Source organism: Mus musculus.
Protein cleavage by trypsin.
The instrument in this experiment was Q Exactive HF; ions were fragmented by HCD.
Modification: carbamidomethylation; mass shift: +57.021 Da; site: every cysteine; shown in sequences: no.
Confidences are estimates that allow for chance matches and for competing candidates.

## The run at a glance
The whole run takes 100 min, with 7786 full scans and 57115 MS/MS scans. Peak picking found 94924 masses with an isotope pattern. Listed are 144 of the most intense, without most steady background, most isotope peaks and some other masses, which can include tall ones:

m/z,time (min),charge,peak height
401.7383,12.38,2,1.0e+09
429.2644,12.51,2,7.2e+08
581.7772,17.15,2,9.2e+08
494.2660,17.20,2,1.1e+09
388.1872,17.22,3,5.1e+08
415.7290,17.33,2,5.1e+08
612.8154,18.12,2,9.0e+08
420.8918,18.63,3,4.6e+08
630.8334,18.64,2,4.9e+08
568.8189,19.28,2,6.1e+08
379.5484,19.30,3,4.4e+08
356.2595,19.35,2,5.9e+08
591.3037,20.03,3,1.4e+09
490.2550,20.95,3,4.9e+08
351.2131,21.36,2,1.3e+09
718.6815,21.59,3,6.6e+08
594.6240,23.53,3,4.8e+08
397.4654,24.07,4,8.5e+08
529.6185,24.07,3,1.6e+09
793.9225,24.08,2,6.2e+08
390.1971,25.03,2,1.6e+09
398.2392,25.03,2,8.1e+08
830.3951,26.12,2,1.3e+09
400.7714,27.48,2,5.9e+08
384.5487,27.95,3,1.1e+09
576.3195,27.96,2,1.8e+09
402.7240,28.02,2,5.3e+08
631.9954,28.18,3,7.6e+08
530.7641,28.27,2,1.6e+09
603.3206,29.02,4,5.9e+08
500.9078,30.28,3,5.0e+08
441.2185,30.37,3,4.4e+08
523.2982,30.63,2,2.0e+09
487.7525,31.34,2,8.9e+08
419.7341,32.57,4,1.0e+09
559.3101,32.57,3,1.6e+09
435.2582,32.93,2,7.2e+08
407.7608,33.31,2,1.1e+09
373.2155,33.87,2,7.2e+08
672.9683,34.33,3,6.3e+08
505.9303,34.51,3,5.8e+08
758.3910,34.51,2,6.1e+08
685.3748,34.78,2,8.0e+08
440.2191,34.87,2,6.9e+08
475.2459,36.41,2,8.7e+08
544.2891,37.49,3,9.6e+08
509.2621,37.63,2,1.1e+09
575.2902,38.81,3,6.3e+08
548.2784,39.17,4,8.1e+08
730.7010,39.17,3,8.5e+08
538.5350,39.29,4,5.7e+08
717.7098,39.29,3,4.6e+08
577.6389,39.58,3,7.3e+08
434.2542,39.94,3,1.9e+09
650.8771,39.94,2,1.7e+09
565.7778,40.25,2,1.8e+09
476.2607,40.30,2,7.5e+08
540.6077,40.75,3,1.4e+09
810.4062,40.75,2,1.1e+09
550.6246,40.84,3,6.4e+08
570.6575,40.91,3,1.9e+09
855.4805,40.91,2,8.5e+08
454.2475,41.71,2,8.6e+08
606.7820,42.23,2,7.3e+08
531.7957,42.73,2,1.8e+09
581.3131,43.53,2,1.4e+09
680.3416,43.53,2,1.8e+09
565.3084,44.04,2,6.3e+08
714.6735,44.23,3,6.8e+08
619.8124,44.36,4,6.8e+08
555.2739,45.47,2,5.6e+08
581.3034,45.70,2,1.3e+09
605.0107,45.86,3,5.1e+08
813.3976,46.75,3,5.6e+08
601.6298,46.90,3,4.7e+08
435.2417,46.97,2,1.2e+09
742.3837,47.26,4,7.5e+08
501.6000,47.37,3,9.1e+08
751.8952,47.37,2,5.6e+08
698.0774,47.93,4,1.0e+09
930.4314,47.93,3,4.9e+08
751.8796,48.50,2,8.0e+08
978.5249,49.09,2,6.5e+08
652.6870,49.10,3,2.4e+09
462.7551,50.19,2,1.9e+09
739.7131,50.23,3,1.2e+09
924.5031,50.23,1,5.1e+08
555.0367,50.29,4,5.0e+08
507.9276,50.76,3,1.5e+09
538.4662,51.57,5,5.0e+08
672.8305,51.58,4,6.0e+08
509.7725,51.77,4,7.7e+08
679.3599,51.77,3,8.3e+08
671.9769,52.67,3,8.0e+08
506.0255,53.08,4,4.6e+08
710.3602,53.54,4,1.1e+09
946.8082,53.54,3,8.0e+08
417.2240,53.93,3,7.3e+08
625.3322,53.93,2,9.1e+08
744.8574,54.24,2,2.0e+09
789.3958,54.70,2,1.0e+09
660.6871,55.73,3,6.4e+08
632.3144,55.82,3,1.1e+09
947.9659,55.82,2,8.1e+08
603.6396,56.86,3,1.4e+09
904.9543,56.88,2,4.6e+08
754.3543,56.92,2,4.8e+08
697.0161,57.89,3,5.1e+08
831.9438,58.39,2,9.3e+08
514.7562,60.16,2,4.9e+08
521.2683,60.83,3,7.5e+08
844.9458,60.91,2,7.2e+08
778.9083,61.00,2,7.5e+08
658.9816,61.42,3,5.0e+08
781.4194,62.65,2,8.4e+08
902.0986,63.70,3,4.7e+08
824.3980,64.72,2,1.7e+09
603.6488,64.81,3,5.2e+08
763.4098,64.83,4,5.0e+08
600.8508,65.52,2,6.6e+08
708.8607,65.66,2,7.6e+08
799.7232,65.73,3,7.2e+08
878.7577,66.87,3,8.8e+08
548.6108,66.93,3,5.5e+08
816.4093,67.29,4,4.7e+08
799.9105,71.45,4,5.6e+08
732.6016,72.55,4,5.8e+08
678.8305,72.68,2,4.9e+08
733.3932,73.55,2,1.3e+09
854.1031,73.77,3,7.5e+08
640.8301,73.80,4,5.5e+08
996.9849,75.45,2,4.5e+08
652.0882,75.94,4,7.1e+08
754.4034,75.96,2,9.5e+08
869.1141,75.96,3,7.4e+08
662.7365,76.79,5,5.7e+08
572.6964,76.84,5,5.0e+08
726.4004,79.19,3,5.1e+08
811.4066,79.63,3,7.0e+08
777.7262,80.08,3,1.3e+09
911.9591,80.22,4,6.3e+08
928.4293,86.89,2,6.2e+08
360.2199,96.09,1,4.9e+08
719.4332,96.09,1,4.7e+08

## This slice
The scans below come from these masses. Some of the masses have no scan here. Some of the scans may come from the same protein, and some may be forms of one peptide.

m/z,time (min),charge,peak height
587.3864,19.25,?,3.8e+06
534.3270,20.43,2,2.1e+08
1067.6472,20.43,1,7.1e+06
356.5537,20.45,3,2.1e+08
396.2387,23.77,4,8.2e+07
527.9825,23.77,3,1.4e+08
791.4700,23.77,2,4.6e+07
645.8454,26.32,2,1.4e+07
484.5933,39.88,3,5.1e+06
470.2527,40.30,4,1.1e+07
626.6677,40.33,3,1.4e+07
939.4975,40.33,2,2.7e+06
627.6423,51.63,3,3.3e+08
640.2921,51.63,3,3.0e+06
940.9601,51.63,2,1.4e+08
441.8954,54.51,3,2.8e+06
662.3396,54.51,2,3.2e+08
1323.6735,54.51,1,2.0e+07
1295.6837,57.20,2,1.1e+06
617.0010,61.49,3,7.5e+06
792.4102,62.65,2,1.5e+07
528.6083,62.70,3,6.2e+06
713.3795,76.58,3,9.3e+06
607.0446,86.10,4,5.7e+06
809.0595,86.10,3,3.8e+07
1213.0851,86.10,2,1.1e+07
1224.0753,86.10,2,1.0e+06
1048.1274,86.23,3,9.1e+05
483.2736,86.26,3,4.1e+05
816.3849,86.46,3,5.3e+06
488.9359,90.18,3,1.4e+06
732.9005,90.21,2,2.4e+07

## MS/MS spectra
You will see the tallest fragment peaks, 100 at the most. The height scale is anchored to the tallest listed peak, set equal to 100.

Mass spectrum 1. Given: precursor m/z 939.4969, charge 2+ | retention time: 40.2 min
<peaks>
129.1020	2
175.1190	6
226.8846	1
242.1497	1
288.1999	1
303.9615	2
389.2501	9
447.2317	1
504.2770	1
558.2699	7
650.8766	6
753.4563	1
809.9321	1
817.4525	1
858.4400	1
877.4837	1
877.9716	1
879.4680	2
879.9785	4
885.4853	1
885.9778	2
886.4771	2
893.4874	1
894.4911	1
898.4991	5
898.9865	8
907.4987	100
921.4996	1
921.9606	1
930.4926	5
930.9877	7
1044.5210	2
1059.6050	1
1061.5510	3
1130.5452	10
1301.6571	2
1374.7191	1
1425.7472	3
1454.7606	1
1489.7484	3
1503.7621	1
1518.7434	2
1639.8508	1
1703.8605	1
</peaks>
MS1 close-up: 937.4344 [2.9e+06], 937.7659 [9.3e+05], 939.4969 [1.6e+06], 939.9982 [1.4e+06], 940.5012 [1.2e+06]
Possible sequences: {"IM(+15.99)SVIKEWGTGRDTLR": 0.90}
Peak labels:
907.4987  precursor-CH4SO++
389.2501  y3
930.9877  precursor-NH3++
175.1190  y1
930.4926  precursor-H2O++
1425.7472  b13-CH4SO
1489.7484  b13
1061.5510  y9
1301.6571  y11-NH3
1044.5210  y9-NH3
1703.8605  b15
817.4525  b7
504.2770  y4
288.1999  y2
1374.7191  b12
447.2317  b4
858.4400  y8-NH3

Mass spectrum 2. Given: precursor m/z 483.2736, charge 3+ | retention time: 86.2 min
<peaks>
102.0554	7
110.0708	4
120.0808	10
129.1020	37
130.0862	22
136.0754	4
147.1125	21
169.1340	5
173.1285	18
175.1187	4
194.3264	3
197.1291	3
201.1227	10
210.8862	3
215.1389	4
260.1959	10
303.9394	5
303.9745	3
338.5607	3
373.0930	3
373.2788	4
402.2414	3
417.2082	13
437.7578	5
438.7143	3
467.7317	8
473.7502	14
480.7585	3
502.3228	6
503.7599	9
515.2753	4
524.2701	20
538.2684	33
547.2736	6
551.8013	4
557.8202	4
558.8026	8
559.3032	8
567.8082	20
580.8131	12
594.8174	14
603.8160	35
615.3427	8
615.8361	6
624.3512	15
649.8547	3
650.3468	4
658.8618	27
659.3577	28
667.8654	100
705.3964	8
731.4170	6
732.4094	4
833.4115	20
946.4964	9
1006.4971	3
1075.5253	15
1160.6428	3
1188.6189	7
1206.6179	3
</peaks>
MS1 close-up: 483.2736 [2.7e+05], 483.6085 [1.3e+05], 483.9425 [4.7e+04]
Possible sequences: {"ISLPVIGLDELLK and a calcium ion in place of two protons (+37.947 Da), position not fixed by the fragments": 0.90}
Peak labels:
667.8654  y12++
129.1020  y1-H2O
659.3577  y12-NH3++
658.8618  y12-H2O++
130.0862  y1-NH3
147.1125  y1
567.8082  y10++
173.1285  a2
624.3512  y11++
1075.5253  b10
260.1959  y2
201.1227  b2
946.4964  b9
559.3032  y10-H2O++ 13C
558.8026  y10-H2O++
615.3427  y11-H2O++
1188.6189  b11
102.0554  Imm-E
502.3228  y4
615.8361  y11-NH3++
169.1340  internal-PV-CO
373.2788  y3
197.1291  internal-PV

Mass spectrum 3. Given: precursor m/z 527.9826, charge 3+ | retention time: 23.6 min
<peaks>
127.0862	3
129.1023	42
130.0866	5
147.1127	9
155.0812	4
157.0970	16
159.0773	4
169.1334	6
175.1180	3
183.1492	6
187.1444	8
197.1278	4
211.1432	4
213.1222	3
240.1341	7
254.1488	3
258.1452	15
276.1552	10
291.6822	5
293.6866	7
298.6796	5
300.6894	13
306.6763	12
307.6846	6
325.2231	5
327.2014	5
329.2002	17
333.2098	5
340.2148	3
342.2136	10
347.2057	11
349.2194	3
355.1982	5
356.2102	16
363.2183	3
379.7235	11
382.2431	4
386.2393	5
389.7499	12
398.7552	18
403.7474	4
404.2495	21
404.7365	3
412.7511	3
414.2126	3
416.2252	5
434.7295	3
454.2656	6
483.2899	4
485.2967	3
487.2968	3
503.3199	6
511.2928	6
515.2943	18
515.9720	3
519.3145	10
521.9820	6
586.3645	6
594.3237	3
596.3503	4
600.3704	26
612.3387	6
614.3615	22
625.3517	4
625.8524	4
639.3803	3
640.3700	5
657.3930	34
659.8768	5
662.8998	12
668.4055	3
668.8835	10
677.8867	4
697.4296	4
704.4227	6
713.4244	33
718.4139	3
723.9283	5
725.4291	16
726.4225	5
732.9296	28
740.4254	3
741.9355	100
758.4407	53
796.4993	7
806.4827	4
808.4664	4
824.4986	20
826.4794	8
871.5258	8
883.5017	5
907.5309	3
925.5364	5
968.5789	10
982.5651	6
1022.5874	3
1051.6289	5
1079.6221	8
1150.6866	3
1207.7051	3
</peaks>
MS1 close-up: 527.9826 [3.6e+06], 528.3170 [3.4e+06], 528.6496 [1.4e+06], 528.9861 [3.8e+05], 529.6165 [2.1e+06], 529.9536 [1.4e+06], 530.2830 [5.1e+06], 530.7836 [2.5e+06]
Possible sequences: {"VGTTRVPLTGPVKEK": 0.99}
Peak labels:
741.9355  y14++
758.4407  y7
129.1023  a2
657.3930  y6
713.4244  y13++
732.9296  y14-H2O++
600.3704  y5
614.3615  b6
404.2495  y3
824.4986  b8
515.2943  b5
329.2002  y6++
157.0970  b2
356.2102  b7++
258.1452  b3
300.6894  y5++
662.8998  y12++
347.2057  b7-H2O++
379.7235  y7++
968.5789  y9
276.1552  y2
147.1127  y1
871.5258  y8
1079.6221  b11
240.1341  b3-H2O
796.4993  a8
503.3199  y4
982.5651  b10
586.3645  a6
183.1492  internal-PL-CO
307.6846  b6++
704.4227  y13-H2O++
454.2656  internal-PVKE
521.9820  precursor-H2O+++
169.1334  internal-VP-CO
386.2393  y3-H2O
298.6796  b6-H2O++
416.2252  internal-GTTR
130.0866  y1-NH3
325.2231  internal-PVK
355.1982  internal-TGPV
1051.6289  a11
640.3700  y6-NH3
291.6822  y5-H2O++
211.1432  internal-PL
159.0773  internal-GT
197.1278  internal-VP
596.3503  b6-H2O
155.0812  internal-GP
382.2431  internal-GPVK
403.7474  b8-H2O++
806.4827  b8-H2O
907.5309  b9-H2O
639.3803  y6-H2O
412.7511  b8++
254.1488  internal-GPV
127.0862  internal-GP-CO
718.4139  b14++
740.4254  y7-H2O
487.2968  a5

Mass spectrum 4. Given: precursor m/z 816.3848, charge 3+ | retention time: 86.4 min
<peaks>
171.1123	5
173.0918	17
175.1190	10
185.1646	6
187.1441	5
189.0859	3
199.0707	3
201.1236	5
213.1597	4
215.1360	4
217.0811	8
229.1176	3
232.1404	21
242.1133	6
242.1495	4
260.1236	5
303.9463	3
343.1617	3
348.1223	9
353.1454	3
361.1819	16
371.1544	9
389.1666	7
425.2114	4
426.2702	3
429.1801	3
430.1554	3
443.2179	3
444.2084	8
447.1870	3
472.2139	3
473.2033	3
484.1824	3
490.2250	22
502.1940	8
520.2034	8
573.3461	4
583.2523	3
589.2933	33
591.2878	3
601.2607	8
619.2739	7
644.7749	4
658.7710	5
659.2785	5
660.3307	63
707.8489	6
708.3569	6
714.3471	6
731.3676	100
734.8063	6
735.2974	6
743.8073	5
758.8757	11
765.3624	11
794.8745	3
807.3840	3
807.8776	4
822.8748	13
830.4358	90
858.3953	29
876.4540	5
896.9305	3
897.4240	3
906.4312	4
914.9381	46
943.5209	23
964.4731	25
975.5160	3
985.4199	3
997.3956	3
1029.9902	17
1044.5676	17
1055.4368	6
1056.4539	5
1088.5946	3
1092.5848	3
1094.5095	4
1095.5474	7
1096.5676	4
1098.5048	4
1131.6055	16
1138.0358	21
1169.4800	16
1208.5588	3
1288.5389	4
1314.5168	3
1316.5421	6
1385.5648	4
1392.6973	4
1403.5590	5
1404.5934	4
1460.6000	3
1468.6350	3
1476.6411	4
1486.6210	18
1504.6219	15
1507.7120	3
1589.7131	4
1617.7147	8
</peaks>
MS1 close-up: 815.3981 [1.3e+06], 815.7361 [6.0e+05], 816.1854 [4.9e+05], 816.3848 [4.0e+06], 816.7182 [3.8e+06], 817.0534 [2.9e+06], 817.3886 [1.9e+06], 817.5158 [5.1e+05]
Possible sequences: {"TASEMVLADDNFSTIVAAVEEGR with a sodium ion in place of a proton (+21.982 Da); the site is not settled": 0.90}
Peak labels:
731.3676  y7
830.4358  y8
660.3307  y6
914.9381  y17++
589.2933  y5
858.3953  y16++
964.4731  y18++
943.5209  y9
490.2250  y4
1138.0358  y21++
232.1404  y2
1486.6210  b14-H2O
1029.9902  y19++
1044.5676  y10
173.0918  b2
1169.4800  b11
1131.6055  y11
361.1819  y3
1504.6219  b14
822.8748  y15++
175.1190  y1
371.1544  b4-H2O
348.1223  internal-SEM
502.1940  b5-H2O
601.2607  b6-H2O
217.0811  internal-SE
1617.7147  b15
520.2034  b5
619.2739  b6
389.1666  b4
714.3471  b7-H2O
1316.5421  b12
1055.4368  b10
242.1133  b3-H2O
185.1646  internal-VL-CO
171.1123  internal-VA
260.1236  b3
201.1236  internal-VE-CO
242.1495  internal-VAA
1385.5648  b13-H2O
1094.5095  y20++
213.1597  internal-VL
1589.7131  a15
906.4312  y17-NH3++
189.0859  internal-ST
199.0707  internal-SE-H2O
473.2033  y4-NH3
229.1176  internal-VE
447.1870  internal-SEMV
472.2139  y4-H2O

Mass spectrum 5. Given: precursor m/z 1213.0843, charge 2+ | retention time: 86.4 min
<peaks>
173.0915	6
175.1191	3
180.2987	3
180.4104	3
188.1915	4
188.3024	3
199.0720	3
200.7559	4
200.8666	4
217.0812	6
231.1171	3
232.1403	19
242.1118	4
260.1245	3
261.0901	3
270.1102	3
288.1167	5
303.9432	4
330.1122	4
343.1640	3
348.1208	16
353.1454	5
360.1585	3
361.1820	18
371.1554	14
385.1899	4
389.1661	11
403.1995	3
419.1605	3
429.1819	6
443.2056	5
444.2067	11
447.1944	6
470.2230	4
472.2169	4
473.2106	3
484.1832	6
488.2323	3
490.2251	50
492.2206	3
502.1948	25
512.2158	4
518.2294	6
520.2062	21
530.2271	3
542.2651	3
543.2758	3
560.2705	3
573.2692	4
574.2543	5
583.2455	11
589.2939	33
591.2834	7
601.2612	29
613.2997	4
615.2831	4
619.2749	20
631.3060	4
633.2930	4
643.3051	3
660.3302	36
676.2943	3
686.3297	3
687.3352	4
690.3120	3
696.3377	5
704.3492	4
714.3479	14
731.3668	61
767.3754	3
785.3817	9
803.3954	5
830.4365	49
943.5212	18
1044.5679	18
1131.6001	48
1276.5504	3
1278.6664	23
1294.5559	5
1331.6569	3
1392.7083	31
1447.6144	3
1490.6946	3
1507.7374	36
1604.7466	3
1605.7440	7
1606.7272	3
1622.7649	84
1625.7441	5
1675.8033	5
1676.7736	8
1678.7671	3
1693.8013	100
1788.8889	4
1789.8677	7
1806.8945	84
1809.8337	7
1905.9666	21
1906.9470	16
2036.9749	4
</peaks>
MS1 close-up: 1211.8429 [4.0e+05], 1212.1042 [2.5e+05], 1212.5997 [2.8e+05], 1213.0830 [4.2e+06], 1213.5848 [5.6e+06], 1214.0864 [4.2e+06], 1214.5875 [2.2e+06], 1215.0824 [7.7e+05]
Relative to scan 4, this peptide measures about 21.98 Da lighter. Shared peaks include that scan's y4, y5, y6, y7, y8, y9, y10 and y11. Moved by the same mass: scan 4's b12 to 1294.5559.
Possible sequences: {"TASEMVLADDNFSTIVAAVEEGR": 0.99}
Peak labels:
1693.8013  y16
1806.8945  y17
1622.7649  y15
731.3668  y7
490.2251  y4
830.4365  y8
1131.6001  y11
660.3302  y6
1507.7374  y14
589.2939  y5
1392.7083  y13
601.2612  b6-H2O
502.1948  b5-H2O
1278.6664  y12
1905.9666  y18
520.2062  b5
619.2749  b6
232.1403  y2
1044.5679  y10
943.5212  y9
361.1820  y3
348.1208  internal-SEM
714.3479  b7-H2O
371.1554  b4-H2O
389.1661  b4
785.3817  b8-H2O
1676.7736  b16-H2O
591.2834  a6
1789.8677  y17-NH3
1605.7440  y15-NH3
217.0812  internal-SE
173.0915  b2
803.3954  b8
1294.5559  b12
288.1167  internal-ASE
1675.8033  y16-H2O
242.1118  b3-H2O
1788.8889  y17-H2O
472.2169  y4-H2O
330.1122  internal-SEM-H2O
419.1605  internal-ASEM
175.1191  y1
261.0901  internal-EM
1604.7466  y15-H2O
1276.5504  b12-H2O
360.1585  internal-EMV
231.1171  internal-MV
643.3051  y6-NH3
199.0720  internal-SE-H2O
270.1102  internal-ASE-H2O
260.1245  b3

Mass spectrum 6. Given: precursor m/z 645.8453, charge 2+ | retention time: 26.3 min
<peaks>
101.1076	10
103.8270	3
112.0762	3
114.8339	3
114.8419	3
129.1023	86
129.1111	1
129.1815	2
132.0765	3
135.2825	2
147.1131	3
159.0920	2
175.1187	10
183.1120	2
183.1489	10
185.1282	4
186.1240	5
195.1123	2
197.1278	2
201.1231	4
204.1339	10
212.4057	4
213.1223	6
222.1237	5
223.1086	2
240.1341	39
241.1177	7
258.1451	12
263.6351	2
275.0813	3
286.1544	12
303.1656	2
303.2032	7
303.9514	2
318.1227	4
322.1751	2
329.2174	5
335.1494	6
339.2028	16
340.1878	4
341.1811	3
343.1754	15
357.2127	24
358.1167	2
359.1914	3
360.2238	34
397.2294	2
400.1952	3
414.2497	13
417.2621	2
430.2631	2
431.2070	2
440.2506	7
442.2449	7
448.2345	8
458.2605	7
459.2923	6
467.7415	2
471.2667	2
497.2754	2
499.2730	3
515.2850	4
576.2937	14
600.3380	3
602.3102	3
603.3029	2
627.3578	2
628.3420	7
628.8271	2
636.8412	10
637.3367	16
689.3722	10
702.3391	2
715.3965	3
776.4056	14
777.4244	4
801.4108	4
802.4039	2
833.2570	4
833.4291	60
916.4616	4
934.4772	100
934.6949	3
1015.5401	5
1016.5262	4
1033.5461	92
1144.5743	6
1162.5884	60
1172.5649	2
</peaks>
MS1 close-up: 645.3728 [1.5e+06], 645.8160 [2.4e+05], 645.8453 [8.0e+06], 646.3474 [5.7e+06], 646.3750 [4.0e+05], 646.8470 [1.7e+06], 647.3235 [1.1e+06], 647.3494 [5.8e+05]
Possible sequences: {"KEVTGSIQLCR": 0.99}
Peak labels:
934.4772  y8
1033.5461  y9
1162.5884  y10
833.4291  y7
240.1341  b2-H2O
357.2127  b3
339.2028  b3-H2O
637.3367  precursor-NH3++
576.2937  y4
776.4056  y6
258.1451  b2
175.1187  y1
689.3722  y5
636.8412  precursor-H2O++
101.1076  a1
448.2345  y3
241.1177  b2-NH3
440.2506  b4-H2O
458.2605  b4
1144.5743  y10-H2O
335.1494  y2
1015.5401  y9-H2O
329.2174  a3
916.4616  y8-H2O
318.1227  y2-NH3
340.1878  b3-NH3
1016.5262  y9-NH3
515.2850  b5
201.1231  internal-VT
602.3102  b6
715.3965  b7
359.1914  internal-TGSI
431.2070  y3-NH3
467.7415  y8++
430.2631  a4
183.1120  internal-VT-H2O
497.2754  b5-H2O

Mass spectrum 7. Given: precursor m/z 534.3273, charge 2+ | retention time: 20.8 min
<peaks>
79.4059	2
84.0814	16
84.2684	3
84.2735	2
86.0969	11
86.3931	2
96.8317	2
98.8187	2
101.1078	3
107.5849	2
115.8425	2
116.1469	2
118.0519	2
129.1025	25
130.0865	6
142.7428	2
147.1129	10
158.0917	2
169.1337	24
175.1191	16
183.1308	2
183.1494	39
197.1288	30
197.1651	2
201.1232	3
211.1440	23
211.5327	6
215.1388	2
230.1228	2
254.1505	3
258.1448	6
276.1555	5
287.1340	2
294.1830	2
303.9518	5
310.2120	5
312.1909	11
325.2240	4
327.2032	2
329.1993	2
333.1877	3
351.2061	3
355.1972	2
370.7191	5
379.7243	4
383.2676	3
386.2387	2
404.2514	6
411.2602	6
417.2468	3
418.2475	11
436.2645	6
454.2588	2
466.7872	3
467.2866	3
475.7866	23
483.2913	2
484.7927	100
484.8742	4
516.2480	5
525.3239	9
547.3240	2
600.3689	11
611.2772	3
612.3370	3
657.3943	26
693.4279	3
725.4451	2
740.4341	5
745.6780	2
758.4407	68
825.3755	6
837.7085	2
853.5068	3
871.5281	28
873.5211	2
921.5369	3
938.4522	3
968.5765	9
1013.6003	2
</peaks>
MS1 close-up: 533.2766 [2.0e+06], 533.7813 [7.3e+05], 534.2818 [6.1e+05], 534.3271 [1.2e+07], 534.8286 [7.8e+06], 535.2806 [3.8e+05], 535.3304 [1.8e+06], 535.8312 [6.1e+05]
Against scan 3, the neutral mass is about 514.29 Da lighter. Shared peaks include scan 3's y3, y5, y6, y6++, y7, y7++, y8 and y9. Moved by the same mass, divided by the ion's charge: that scan's b8 to 310.2120 (b3 here), y14++ to 484.7927 (y9++ here).
Possible sequences: {"VPLTGPVKEK": 0.99}
Peak labels:
484.7927  y9++
758.4407  y7
183.1494  internal-PL-CO
197.1288  b2
871.5281  y8
657.3943  y6
129.1025  y1-H2O
169.1337  a2
211.1440  internal-PL
475.7866  y9-H2O++
84.0814  Imm-K-NH3
600.3689  y5
312.1909  internal-PLT
86.0969  Imm-L/I
147.1129  y1
968.5765  y9
525.3239  precursor-H2O++
258.1448  y2-H2O
404.2514  y3
130.0865  y1-NH3
436.2645  y8++
411.2602  b4
740.4341  y7-H2O
276.1555  y2
310.2120  b3
370.7191  y7-H2O++
379.7243  y7++
325.2240  internal-PVK
254.1505  internal-GPV
101.1078  Imm-K
853.5068  y8-H2O
383.2676  a4
921.5369  b9
215.1388  internal-LT
355.1972  internal-TGPV
294.1830  internal-PLT-H2O
329.1993  y6++
386.2387  y3-H2O
547.3240  b6-H2O
Further peaks fit a co-eluting peptide: KLVDYDSAR [z=2] - y1 175.1191, y3 333.1877, y5 611.2772, y7 825.3755, y8 938.4522

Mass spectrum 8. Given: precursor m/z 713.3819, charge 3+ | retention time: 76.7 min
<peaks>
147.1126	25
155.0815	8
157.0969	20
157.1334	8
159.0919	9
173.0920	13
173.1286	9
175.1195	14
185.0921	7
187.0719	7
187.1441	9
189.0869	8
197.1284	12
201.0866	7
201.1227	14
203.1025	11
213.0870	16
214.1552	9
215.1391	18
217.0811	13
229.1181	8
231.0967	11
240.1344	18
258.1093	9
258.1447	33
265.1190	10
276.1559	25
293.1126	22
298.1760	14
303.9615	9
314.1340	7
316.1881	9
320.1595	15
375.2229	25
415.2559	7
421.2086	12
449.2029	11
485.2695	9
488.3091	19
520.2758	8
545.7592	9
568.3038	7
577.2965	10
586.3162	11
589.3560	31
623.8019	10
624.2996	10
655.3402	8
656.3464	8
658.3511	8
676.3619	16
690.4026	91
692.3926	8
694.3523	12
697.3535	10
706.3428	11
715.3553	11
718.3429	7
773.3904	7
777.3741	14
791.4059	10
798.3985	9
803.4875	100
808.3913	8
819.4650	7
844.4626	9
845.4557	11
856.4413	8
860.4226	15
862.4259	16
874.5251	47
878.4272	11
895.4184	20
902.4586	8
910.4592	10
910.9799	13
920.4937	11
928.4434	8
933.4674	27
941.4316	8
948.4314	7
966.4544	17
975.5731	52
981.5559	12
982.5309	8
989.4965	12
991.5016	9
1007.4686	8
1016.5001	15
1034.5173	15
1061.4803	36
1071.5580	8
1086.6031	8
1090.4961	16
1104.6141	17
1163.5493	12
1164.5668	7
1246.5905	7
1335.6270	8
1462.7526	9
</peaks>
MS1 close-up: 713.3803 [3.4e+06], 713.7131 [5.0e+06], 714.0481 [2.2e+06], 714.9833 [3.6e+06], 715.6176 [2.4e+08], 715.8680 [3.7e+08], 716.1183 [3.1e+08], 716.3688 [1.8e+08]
Possible sequences: {"GVYEKVGEATETALTTLVEK": 0.99}
Peak labels:
803.4875  y7
690.4026  y6
975.5731  y9
874.5251  y8
258.1447  y2-H2O
589.3560  y5
933.4674  b9
147.1126  y1
375.2229  y3
276.1559  y2
293.1126  internal-YE
157.0969  b2
488.3091  y4
215.1391  internal-LT
1104.6141  y10
676.3619  b6
862.4259  b8
213.0870  internal-TE-H2O
1016.5001  b10-H2O
320.1595  b3
1034.5173  b10
298.1760  internal-LTT-H2O
201.1227  internal-VE-CO
173.0920  internal-AT
197.1284  internal-LT-H2O
421.2086  a4
1163.5493  b11
845.4557  y16++
203.1025  internal-TT
449.2029  b4
231.0967  internal-TE
624.2996  b12-NH3++
265.1190  internal-YE-CO
577.2965  b5
623.8019  b12-H2O++
258.1093  internal-GEA
1462.7526  y14
316.1881  internal-LTT
187.1441  internal-LT-CO
155.0815  internal-AT-H2O
520.2758  internal-VYEK
229.1181  internal-VE
658.3511  b6-H2O
1335.6270  b13
1086.6031  y10-H2O
1246.5905  b12-H2O
185.0921  internal-TT-H2O
187.0719  internal-GE
201.0866  internal-EA
415.2559  internal-TTLV
Further peaks fit a co-eluting peptide: SELKMEIDDLASNMETVSK [z=3] - b2 217.0811, b6 718.3429, y7 808.3913, y8 895.4184, y9 966.4544, b9 1061.4803

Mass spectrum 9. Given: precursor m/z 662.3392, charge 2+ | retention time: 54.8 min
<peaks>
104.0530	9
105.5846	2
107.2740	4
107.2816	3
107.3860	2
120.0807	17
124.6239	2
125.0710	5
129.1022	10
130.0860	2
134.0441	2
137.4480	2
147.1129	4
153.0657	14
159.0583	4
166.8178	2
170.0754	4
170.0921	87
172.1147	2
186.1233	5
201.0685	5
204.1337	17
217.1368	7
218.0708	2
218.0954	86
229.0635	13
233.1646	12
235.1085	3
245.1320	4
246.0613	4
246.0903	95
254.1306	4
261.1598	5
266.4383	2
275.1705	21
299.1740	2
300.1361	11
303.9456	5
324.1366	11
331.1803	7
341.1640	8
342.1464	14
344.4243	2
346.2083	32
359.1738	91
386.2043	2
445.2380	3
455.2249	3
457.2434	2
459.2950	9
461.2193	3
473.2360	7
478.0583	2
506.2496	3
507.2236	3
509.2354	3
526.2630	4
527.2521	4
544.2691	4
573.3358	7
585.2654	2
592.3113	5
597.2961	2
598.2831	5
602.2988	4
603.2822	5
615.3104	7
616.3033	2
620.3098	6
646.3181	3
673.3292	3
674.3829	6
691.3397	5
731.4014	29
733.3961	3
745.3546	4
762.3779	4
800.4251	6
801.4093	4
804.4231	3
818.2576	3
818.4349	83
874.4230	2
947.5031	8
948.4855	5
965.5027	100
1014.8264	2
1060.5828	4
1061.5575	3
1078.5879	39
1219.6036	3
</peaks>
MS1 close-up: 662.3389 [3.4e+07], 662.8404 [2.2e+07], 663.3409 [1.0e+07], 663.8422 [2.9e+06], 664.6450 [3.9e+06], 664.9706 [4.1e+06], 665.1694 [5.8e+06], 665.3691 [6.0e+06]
Possible sequences: {"NMLFSGTNIAAGK": 0.99}
Peak labels:
965.5027  y10
246.0903  b2
359.1738  b3
218.0954  a2
818.4349  y9
1078.5879  y11
346.2083  y4
731.4014  y8
275.1705  y3
204.1337  y2
120.0807  Imm-F
342.1464  b3-NH3
229.0635  b2-NH3
233.1646  internal-LF-CO
129.1022  y1-H2O
104.0530  Imm-M
459.2950  y5
341.1640  b3-H2O
217.1368  internal-ML-CO
331.1803  a3
573.3358  y6
674.3829  y7
800.4251  y9-H2O
186.1233  y2-H2O
948.4855  y10-NH3
261.1598  internal-LF
245.1320  internal-ML
1060.5828  y11-H2O
147.1129  y1
801.4093  y9-NH3
235.1085  internal-FS
1061.5575  y11-NH3
386.2043  internal-GTNI
130.0860  y1-NH3

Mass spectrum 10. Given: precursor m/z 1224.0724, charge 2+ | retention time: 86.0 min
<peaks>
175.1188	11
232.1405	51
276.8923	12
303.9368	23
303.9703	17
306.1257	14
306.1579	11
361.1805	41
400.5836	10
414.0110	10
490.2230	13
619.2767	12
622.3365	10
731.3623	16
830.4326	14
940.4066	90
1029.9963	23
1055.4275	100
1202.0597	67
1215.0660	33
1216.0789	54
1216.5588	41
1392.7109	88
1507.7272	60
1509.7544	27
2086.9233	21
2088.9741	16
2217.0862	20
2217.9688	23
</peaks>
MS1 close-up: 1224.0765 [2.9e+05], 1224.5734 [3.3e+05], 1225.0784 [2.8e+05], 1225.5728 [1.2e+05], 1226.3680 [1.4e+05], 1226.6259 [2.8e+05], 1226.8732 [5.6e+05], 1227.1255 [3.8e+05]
Possible sequences: {"TASEMVLADDNFSTIVAAVEEGR + a sodium ion in place of a proton (+21.982 Da) (site open)": 0.40}
Peak labels:
1055.4275  b10
940.4066  b9
1392.7109  y13
1507.7272  y14
232.1405  y2
361.1805  y3
1215.0660  precursor-H2O++
1029.9963  y19++
2086.9233  b20
731.3623  y7
830.4326  y8
490.2230  y4
619.2767  b6
175.1188  y1

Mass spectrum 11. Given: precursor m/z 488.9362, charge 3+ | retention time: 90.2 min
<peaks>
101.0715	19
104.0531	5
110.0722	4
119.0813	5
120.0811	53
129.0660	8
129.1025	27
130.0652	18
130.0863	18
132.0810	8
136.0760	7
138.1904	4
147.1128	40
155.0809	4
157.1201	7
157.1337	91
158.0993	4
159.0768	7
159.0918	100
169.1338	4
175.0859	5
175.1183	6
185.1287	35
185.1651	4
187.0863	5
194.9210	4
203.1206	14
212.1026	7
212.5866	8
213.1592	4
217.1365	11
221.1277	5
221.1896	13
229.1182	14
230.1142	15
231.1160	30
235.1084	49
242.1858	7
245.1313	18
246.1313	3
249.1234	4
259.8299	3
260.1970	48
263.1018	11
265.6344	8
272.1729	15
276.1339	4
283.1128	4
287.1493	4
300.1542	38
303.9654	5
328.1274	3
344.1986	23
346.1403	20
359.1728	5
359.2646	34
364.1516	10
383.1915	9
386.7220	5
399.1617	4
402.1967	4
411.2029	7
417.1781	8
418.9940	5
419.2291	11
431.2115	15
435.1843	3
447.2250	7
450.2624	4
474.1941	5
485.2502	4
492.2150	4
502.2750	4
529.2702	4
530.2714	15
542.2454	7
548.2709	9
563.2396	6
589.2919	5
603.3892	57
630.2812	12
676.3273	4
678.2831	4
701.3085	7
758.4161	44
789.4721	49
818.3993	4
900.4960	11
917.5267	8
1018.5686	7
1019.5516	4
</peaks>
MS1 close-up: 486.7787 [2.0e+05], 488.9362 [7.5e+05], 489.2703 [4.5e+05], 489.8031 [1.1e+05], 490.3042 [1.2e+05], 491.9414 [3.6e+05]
Possible sequences: {"ALDFTQWLMVLK": 0.99}
Peak labels:
159.0918  Imm-W
157.1337  a2
603.3892  y5
120.0811  Imm-F
789.4721  y6
235.1084  internal-DF-CO
260.1970  y2
147.1128  y1
300.1542  b3
185.1287  b2
359.2646  y3
231.1160  internal-MV
129.1025  y1-H2O
344.1986  internal-LMV
346.1403  internal-DFT-H2O
101.0715  Imm-Q
130.0863  y1-NH3
245.1313  internal-LM
230.1142  internal-TQ
431.2115  internal-WLM
203.1206  internal-MV-CO
229.1182  internal-LD
419.2291  a4
263.1018  internal-DF
217.1365  internal-LM-CO
900.4960  y7-NH3
364.1516  internal-DFT
548.2709  b5
917.5267  y7
242.1858  y2-H2O
1018.5686  y8
212.1026  internal-TQ-H2O
447.2250  b4
386.7220  y6-NH3++
104.0531  Imm-M
221.1277  internal-FT-CO
249.1234  internal-FT
676.3273  b6
185.1651  internal-VL-CO
213.1592  internal-VL

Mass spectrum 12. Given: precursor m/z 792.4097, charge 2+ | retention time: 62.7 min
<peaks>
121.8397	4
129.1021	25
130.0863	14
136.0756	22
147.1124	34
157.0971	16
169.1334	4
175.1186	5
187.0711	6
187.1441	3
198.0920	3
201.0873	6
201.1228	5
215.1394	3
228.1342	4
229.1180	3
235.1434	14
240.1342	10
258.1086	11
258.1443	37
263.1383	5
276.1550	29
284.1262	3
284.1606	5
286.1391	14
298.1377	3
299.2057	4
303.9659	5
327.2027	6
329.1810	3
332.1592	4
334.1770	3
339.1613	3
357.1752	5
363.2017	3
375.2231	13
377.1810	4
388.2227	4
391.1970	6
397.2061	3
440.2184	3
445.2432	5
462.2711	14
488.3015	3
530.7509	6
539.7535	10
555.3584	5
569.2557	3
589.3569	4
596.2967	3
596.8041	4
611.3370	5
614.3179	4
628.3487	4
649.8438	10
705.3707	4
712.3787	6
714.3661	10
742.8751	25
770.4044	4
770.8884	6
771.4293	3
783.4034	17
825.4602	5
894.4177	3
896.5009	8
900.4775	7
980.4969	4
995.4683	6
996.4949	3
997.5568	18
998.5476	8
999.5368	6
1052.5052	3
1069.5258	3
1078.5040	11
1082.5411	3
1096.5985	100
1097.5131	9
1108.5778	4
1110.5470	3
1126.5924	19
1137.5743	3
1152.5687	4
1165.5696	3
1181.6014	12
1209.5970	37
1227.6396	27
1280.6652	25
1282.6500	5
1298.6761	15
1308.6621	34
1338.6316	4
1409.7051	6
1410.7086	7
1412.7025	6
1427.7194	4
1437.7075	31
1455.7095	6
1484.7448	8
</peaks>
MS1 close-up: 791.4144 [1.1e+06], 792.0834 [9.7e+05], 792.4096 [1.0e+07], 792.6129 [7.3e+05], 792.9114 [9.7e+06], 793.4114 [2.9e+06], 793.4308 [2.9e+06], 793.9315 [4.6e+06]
Possible sequences: no reliable match

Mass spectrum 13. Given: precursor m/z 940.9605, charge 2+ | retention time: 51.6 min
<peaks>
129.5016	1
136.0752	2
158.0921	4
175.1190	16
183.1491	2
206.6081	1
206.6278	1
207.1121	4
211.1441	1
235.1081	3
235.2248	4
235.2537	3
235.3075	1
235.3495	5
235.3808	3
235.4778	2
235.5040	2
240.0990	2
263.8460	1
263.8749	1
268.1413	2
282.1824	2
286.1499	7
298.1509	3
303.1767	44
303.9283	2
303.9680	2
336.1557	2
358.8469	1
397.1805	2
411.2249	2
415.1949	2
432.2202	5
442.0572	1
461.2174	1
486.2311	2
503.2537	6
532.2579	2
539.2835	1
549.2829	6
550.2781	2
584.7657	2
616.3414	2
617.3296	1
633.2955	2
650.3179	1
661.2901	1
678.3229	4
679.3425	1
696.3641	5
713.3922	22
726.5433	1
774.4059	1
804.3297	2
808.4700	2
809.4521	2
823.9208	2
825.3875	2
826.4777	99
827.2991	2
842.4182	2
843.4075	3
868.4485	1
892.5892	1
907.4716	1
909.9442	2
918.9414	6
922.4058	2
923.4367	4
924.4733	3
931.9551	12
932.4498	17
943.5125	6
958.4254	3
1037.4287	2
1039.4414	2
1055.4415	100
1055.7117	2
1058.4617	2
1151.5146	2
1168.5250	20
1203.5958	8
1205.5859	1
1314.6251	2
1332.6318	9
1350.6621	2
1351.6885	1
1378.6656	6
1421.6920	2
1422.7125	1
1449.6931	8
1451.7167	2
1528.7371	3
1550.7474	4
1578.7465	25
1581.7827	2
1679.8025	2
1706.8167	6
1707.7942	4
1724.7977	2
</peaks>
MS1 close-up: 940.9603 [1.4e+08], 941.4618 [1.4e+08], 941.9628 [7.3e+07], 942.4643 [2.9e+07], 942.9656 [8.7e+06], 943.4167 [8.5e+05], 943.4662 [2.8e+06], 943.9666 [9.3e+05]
Possible sequences: {"AYTGREFDDLPLAEQR": 0.99}
Peak labels:
1055.4415  b9
826.4777  y7
303.1767  y2
1578.7465  b14
713.3922  y6
1168.5250  b10
932.4498  precursor-NH3++
175.1190  y1
931.9551  precursor-H2O++
1332.6318  y11
1203.5958  y10
1449.6931  b13
286.1499  y2-NH3
549.2829  b5
1378.6656  b12
1706.8167  b15
503.2537  y4
432.2202  y3
696.3641  y6-NH3
1550.7474  a14
207.1121  a2
678.3229  b6
158.0921  y1-NH3
1528.7371  y13-NH3
235.1081  b2
924.4733  y8-NH3
1151.5146  b10-NH3
825.3875  b7
1037.4287  b9-H2O
336.1557  b3
808.4700  y7-H2O
616.3414  y5
1350.6621  a12
809.4521  y7-NH3
633.2955  b11++
136.0752  Imm-Y
486.2311  y4-NH3
415.1949  y3-NH3
411.2249  internal-PLAE
1314.6251  y11-H2O
823.9208  y14++
183.1491  internal-LP-CO
584.7657  b10++
282.1824  internal-PLA
532.2579  b5-NH3
922.4058  b8-H2O
539.2835  internal-PLAEQ
211.1441  internal-LP
661.2901  b6-NH3

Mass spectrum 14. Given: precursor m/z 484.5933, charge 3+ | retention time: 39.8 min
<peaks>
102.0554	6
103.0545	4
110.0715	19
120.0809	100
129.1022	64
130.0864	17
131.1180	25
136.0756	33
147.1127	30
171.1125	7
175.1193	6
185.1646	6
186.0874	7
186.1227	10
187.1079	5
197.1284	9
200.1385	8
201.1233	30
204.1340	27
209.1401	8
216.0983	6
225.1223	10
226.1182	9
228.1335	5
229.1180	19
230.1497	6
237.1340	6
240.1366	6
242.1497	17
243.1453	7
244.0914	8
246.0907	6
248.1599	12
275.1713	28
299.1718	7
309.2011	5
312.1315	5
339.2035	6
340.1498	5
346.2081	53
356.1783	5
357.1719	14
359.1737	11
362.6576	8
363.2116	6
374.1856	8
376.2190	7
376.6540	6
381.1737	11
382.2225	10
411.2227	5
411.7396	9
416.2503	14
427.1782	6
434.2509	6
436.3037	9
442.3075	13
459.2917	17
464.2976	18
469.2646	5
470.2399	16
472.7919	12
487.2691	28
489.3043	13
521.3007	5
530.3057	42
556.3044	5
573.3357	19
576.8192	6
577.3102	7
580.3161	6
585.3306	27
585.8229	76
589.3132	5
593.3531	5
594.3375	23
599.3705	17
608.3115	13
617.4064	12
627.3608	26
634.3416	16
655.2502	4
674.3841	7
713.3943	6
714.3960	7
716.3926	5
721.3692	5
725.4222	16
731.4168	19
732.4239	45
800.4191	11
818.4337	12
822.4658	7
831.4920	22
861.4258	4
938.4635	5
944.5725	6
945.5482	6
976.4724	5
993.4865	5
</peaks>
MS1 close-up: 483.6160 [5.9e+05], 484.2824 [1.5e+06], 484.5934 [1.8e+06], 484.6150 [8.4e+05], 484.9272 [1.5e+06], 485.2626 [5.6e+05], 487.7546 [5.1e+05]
Relative to scan 9, this peptide measures about 128.09 Da heavier. The peaks in common include that scan's y1, y2, y3, y4, y5, y6, y7 and y9. Shifted by that mass: scan 9's b2 to 374.1856 (b3 here), b3 to 487.2691 (b4 here).
Possible sequences: {"KNMLFSGTNIAAGK": 0.99}
Peak labels:
120.0809  Imm-F
129.1022  y1-H2O
346.2081  y4
147.1127  y1
487.2691  b4
275.1713  y3
204.1340  y2
573.3357  y6
459.2917  y5
130.0864  y1-NH3
634.3416  b5
470.2399  b4-NH3
818.4337  y9
359.1737  internal-NML
800.4191  y9-H2O
186.1227  y2-H2O
226.1182  b2-NH3
374.1856  b3
674.3841  y7
299.1718  internal-NIA
243.1453  b2
713.3943  y8-H2O
230.1497  y5++
356.1783  b3-H2O
993.4865  b9
187.1079  y2-NH3
556.3044  y6-NH3
721.3692  b6
861.4258  b8-H2O
Further peaks fit a co-eluting peptide: RPPLYPPADPVVK [z=3] - b4 464.2976, b5 627.3608, y7 725.4222, y8 822.4658

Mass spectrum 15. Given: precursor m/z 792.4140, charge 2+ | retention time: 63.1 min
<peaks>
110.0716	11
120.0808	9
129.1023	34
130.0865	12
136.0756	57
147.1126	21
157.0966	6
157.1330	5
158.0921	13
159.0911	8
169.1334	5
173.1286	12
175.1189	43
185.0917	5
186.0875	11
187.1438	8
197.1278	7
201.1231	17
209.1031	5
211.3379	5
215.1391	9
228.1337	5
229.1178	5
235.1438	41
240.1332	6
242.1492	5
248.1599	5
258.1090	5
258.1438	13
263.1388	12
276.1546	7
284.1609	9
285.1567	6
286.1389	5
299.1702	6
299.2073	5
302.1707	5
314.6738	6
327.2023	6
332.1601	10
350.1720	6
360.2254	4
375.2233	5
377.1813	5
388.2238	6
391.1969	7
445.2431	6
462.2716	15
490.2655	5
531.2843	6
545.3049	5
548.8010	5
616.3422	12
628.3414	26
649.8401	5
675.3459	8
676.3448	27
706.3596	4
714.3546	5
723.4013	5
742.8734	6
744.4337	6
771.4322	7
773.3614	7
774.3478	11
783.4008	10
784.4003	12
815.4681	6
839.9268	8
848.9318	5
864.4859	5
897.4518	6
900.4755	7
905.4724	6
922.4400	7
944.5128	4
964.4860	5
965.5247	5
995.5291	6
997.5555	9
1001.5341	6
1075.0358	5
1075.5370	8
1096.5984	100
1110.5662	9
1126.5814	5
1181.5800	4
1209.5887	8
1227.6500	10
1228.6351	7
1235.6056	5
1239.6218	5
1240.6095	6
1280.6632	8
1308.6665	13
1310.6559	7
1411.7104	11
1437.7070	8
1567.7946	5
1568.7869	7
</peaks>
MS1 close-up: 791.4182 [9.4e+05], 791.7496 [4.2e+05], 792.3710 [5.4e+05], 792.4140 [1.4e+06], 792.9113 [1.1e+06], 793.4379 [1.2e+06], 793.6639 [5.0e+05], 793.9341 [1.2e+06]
Against scan 8, the neutral mass is about 554.31 Da lighter. Shared peaks include that scan's y1, y2 and y3.
Possible sequences: {"VGEATETALTTLVEK with a sodium ion in place of a proton (+21.982 Da); the site is not settled": 0.90}
Peak labels:
129.1023  a2
147.1126  y1
258.1438  a3
1308.6665  b13
130.0865  y1-NH3
1227.6500  y11
783.4008  precursor-H2O++
1437.7070  b14
1209.5887  b12
1280.6632  y12-H2O
276.1546  y2
157.0966  b2
742.8734  y14++
375.2233  y3
286.1389  b3
649.8401  y12++
1126.5814  y10
714.3546  y13++

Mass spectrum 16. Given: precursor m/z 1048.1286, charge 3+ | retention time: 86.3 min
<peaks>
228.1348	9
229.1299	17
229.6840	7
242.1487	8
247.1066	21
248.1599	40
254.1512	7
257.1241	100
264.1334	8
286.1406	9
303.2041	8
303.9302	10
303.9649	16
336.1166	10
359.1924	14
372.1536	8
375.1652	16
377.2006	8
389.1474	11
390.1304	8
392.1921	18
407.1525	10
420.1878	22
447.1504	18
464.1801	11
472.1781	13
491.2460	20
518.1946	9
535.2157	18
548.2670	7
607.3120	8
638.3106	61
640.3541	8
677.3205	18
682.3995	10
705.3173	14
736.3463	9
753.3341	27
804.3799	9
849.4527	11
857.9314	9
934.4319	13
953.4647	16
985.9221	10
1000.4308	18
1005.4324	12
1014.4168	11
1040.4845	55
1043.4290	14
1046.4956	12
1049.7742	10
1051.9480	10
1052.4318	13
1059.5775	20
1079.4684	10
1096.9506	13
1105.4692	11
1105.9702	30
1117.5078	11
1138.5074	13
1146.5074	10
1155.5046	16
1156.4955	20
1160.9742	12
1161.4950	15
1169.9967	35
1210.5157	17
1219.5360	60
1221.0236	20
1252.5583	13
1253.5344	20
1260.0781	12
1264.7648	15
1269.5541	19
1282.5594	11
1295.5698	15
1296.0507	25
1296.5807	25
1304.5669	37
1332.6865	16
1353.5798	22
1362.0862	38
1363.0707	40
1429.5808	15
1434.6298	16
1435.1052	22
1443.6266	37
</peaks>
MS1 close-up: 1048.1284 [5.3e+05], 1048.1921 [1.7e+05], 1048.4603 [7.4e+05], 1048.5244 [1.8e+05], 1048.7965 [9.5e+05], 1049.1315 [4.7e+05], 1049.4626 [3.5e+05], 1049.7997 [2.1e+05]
Possible sequences: no peptide assigned

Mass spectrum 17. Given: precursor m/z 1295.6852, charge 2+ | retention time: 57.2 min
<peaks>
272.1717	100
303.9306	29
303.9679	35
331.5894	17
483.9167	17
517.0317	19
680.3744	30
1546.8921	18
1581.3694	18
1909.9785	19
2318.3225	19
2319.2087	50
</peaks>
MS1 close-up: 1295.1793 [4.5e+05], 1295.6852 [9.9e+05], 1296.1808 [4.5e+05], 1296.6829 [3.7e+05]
Possible sequences: {"VDQSILTGESVSVIKHTDPVPDPR picked at isotope +1": 0.60}
Peak labels:
272.1717  y2
680.3744  y6
1909.9785  b18

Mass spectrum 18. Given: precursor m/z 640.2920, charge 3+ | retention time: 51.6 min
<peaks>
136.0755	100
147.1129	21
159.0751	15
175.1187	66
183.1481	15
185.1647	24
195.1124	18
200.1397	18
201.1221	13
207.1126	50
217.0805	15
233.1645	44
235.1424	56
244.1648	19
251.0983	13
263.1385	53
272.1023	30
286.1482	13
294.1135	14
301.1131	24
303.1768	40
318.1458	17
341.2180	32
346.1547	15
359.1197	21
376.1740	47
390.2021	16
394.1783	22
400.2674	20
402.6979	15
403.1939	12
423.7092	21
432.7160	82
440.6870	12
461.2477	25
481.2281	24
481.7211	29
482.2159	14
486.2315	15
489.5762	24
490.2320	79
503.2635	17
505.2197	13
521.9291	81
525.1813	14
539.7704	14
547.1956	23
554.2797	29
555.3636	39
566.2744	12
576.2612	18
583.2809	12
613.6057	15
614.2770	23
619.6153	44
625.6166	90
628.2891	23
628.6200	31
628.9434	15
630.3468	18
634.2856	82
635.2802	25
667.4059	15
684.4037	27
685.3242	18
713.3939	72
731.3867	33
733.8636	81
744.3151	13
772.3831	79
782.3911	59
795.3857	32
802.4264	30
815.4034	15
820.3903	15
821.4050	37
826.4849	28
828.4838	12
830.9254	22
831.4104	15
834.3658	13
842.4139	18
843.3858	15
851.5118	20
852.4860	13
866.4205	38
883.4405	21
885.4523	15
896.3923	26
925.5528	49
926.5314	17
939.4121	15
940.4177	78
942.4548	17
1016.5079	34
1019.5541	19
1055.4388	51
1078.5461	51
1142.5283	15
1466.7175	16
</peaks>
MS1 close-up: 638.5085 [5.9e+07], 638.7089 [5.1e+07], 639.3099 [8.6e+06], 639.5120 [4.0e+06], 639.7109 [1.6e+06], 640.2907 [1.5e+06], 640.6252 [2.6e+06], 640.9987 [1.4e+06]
Possible sequences: {"AYTGREFDDLPLAEQR plus a calcium ion in place of two protons (+37.947 Da), site not determined": 0.40}
Peak labels:
136.0755  Imm-Y
634.2856  precursor-H2O+++
490.2320  y8++
940.4177  b8
713.3939  y6
175.1187  y1
207.1126  a2
303.1768  y2
481.7211  y8-NH3++
826.4849  y7
481.2281  y8-H2O++
547.1956  b9++
318.1458  b3-H2O
503.2635  y4
486.2315  y4-NH3
834.3658  y14-NH3++
286.1482  y2-NH3
744.3151  b13++

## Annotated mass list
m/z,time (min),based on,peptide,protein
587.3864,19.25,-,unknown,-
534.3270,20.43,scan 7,VPLTGPVKEK,Atp2a1
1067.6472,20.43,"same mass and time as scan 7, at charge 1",VPLTGPVKEK,Atp2a1
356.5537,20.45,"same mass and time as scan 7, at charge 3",VPLTGPVKEK,Atp2a1
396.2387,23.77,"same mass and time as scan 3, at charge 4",VGTTRVPLTGPVKEK,Atp2a1
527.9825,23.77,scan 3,VGTTRVPLTGPVKEK,Atp2a1
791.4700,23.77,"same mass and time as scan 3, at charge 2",VGTTRVPLTGPVKEK,Atp2a1
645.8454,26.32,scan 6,KEVTGSIQLCR,Atp2a1
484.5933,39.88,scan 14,KNMLFSGTNIAAGK,Atp2a1 (or a close relative)
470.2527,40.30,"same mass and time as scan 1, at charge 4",IM(+15.99)SVIKEWGTGRDTLR,Atp2a1
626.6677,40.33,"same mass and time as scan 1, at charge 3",IM(+15.99)SVIKEWGTGRDTLR,Atp2a1
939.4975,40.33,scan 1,IM(+15.99)SVIKEWGTGRDTLR,Atp2a1
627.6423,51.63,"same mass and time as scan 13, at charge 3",AYTGREFDDLPLAEQR,Atp2a1
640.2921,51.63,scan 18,"AYTGREFDDLPLAEQR and a calcium ion in place of two protons (+37.947 Da), position not fixed by the fragments (only a guess)","Atp2a1, if the peptide is right"
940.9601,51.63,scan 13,AYTGREFDDLPLAEQR,Atp2a1
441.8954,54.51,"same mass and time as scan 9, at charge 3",NMLFSGTNIAAGK,Atp2a1 (or a close relative)
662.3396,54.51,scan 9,NMLFSGTNIAAGK,Atp2a1 (or a close relative)
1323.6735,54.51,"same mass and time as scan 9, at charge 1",NMLFSGTNIAAGK,Atp2a1 (or a close relative)
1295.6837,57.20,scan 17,VDQSILTGESVSVIKHTDPVPDPR picked at isotope +1 (uncertain),"Atp2a1 (or a close relative), if the peptide is right"
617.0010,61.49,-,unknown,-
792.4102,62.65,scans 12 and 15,VGEATETALTTLVEK with a sodium ion in place of a proton (+21.982 Da) (unlocalised),Atp2a1
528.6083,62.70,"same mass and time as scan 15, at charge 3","VGEATETALTTLVEK and a sodium ion in place of a proton (+21.982 Da), position not fixed by the fragments",Atp2a1
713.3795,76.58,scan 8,GVYEKVGEATETALTTLVEK,Atp2a1
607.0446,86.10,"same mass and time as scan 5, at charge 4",TASEMVLADDNFSTIVAAVEEGR,Atp2a1 (or a close relative)
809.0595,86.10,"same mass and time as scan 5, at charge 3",TASEMVLADDNFSTIVAAVEEGR,Atp2a1 (or a close relative)
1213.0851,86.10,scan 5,TASEMVLADDNFSTIVAAVEEGR,Atp2a1 (or a close relative)
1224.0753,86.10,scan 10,"TASEMVLADDNFSTIVAAVEEGR and a sodium ion in place of a proton (+21.982 Da), position not fixed by the fragments (only a guess)","Atp2a1 (or a close relative), if the peptide is right"
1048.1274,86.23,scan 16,unknown,-
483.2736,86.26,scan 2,ISLPVIGLDELLK + a calcium ion in place of two protons (+37.947 Da) (site open),Atp2a1
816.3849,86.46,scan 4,"TASEMVLADDNFSTIVAAVEEGR, carrying a sodium ion in place of a proton (+21.982 Da) at an undetermined site",Atp2a1 (or a close relative)
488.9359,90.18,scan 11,ALDFTQWLMVLK,Atp2a1
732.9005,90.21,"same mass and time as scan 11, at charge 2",ALDFTQWLMVLK,Atp2a1

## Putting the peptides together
- Scans 1, 2, 3, 4, 5, 6, 7, 8, 9, 11, 13, 14 and 15: 12 peptides of Sarcoplasmic/endoplasmic reticulum calcium ATPase 1 (Atp2a1, Q8R429). These scans cover residues 205-218, 432-451, 530-560, 605-615, 652-667, 729-751 and 961-985 of its 994 residues. 3 of the peptides could also come from a close relative. Scans 10, 17 and 18 may belong here too.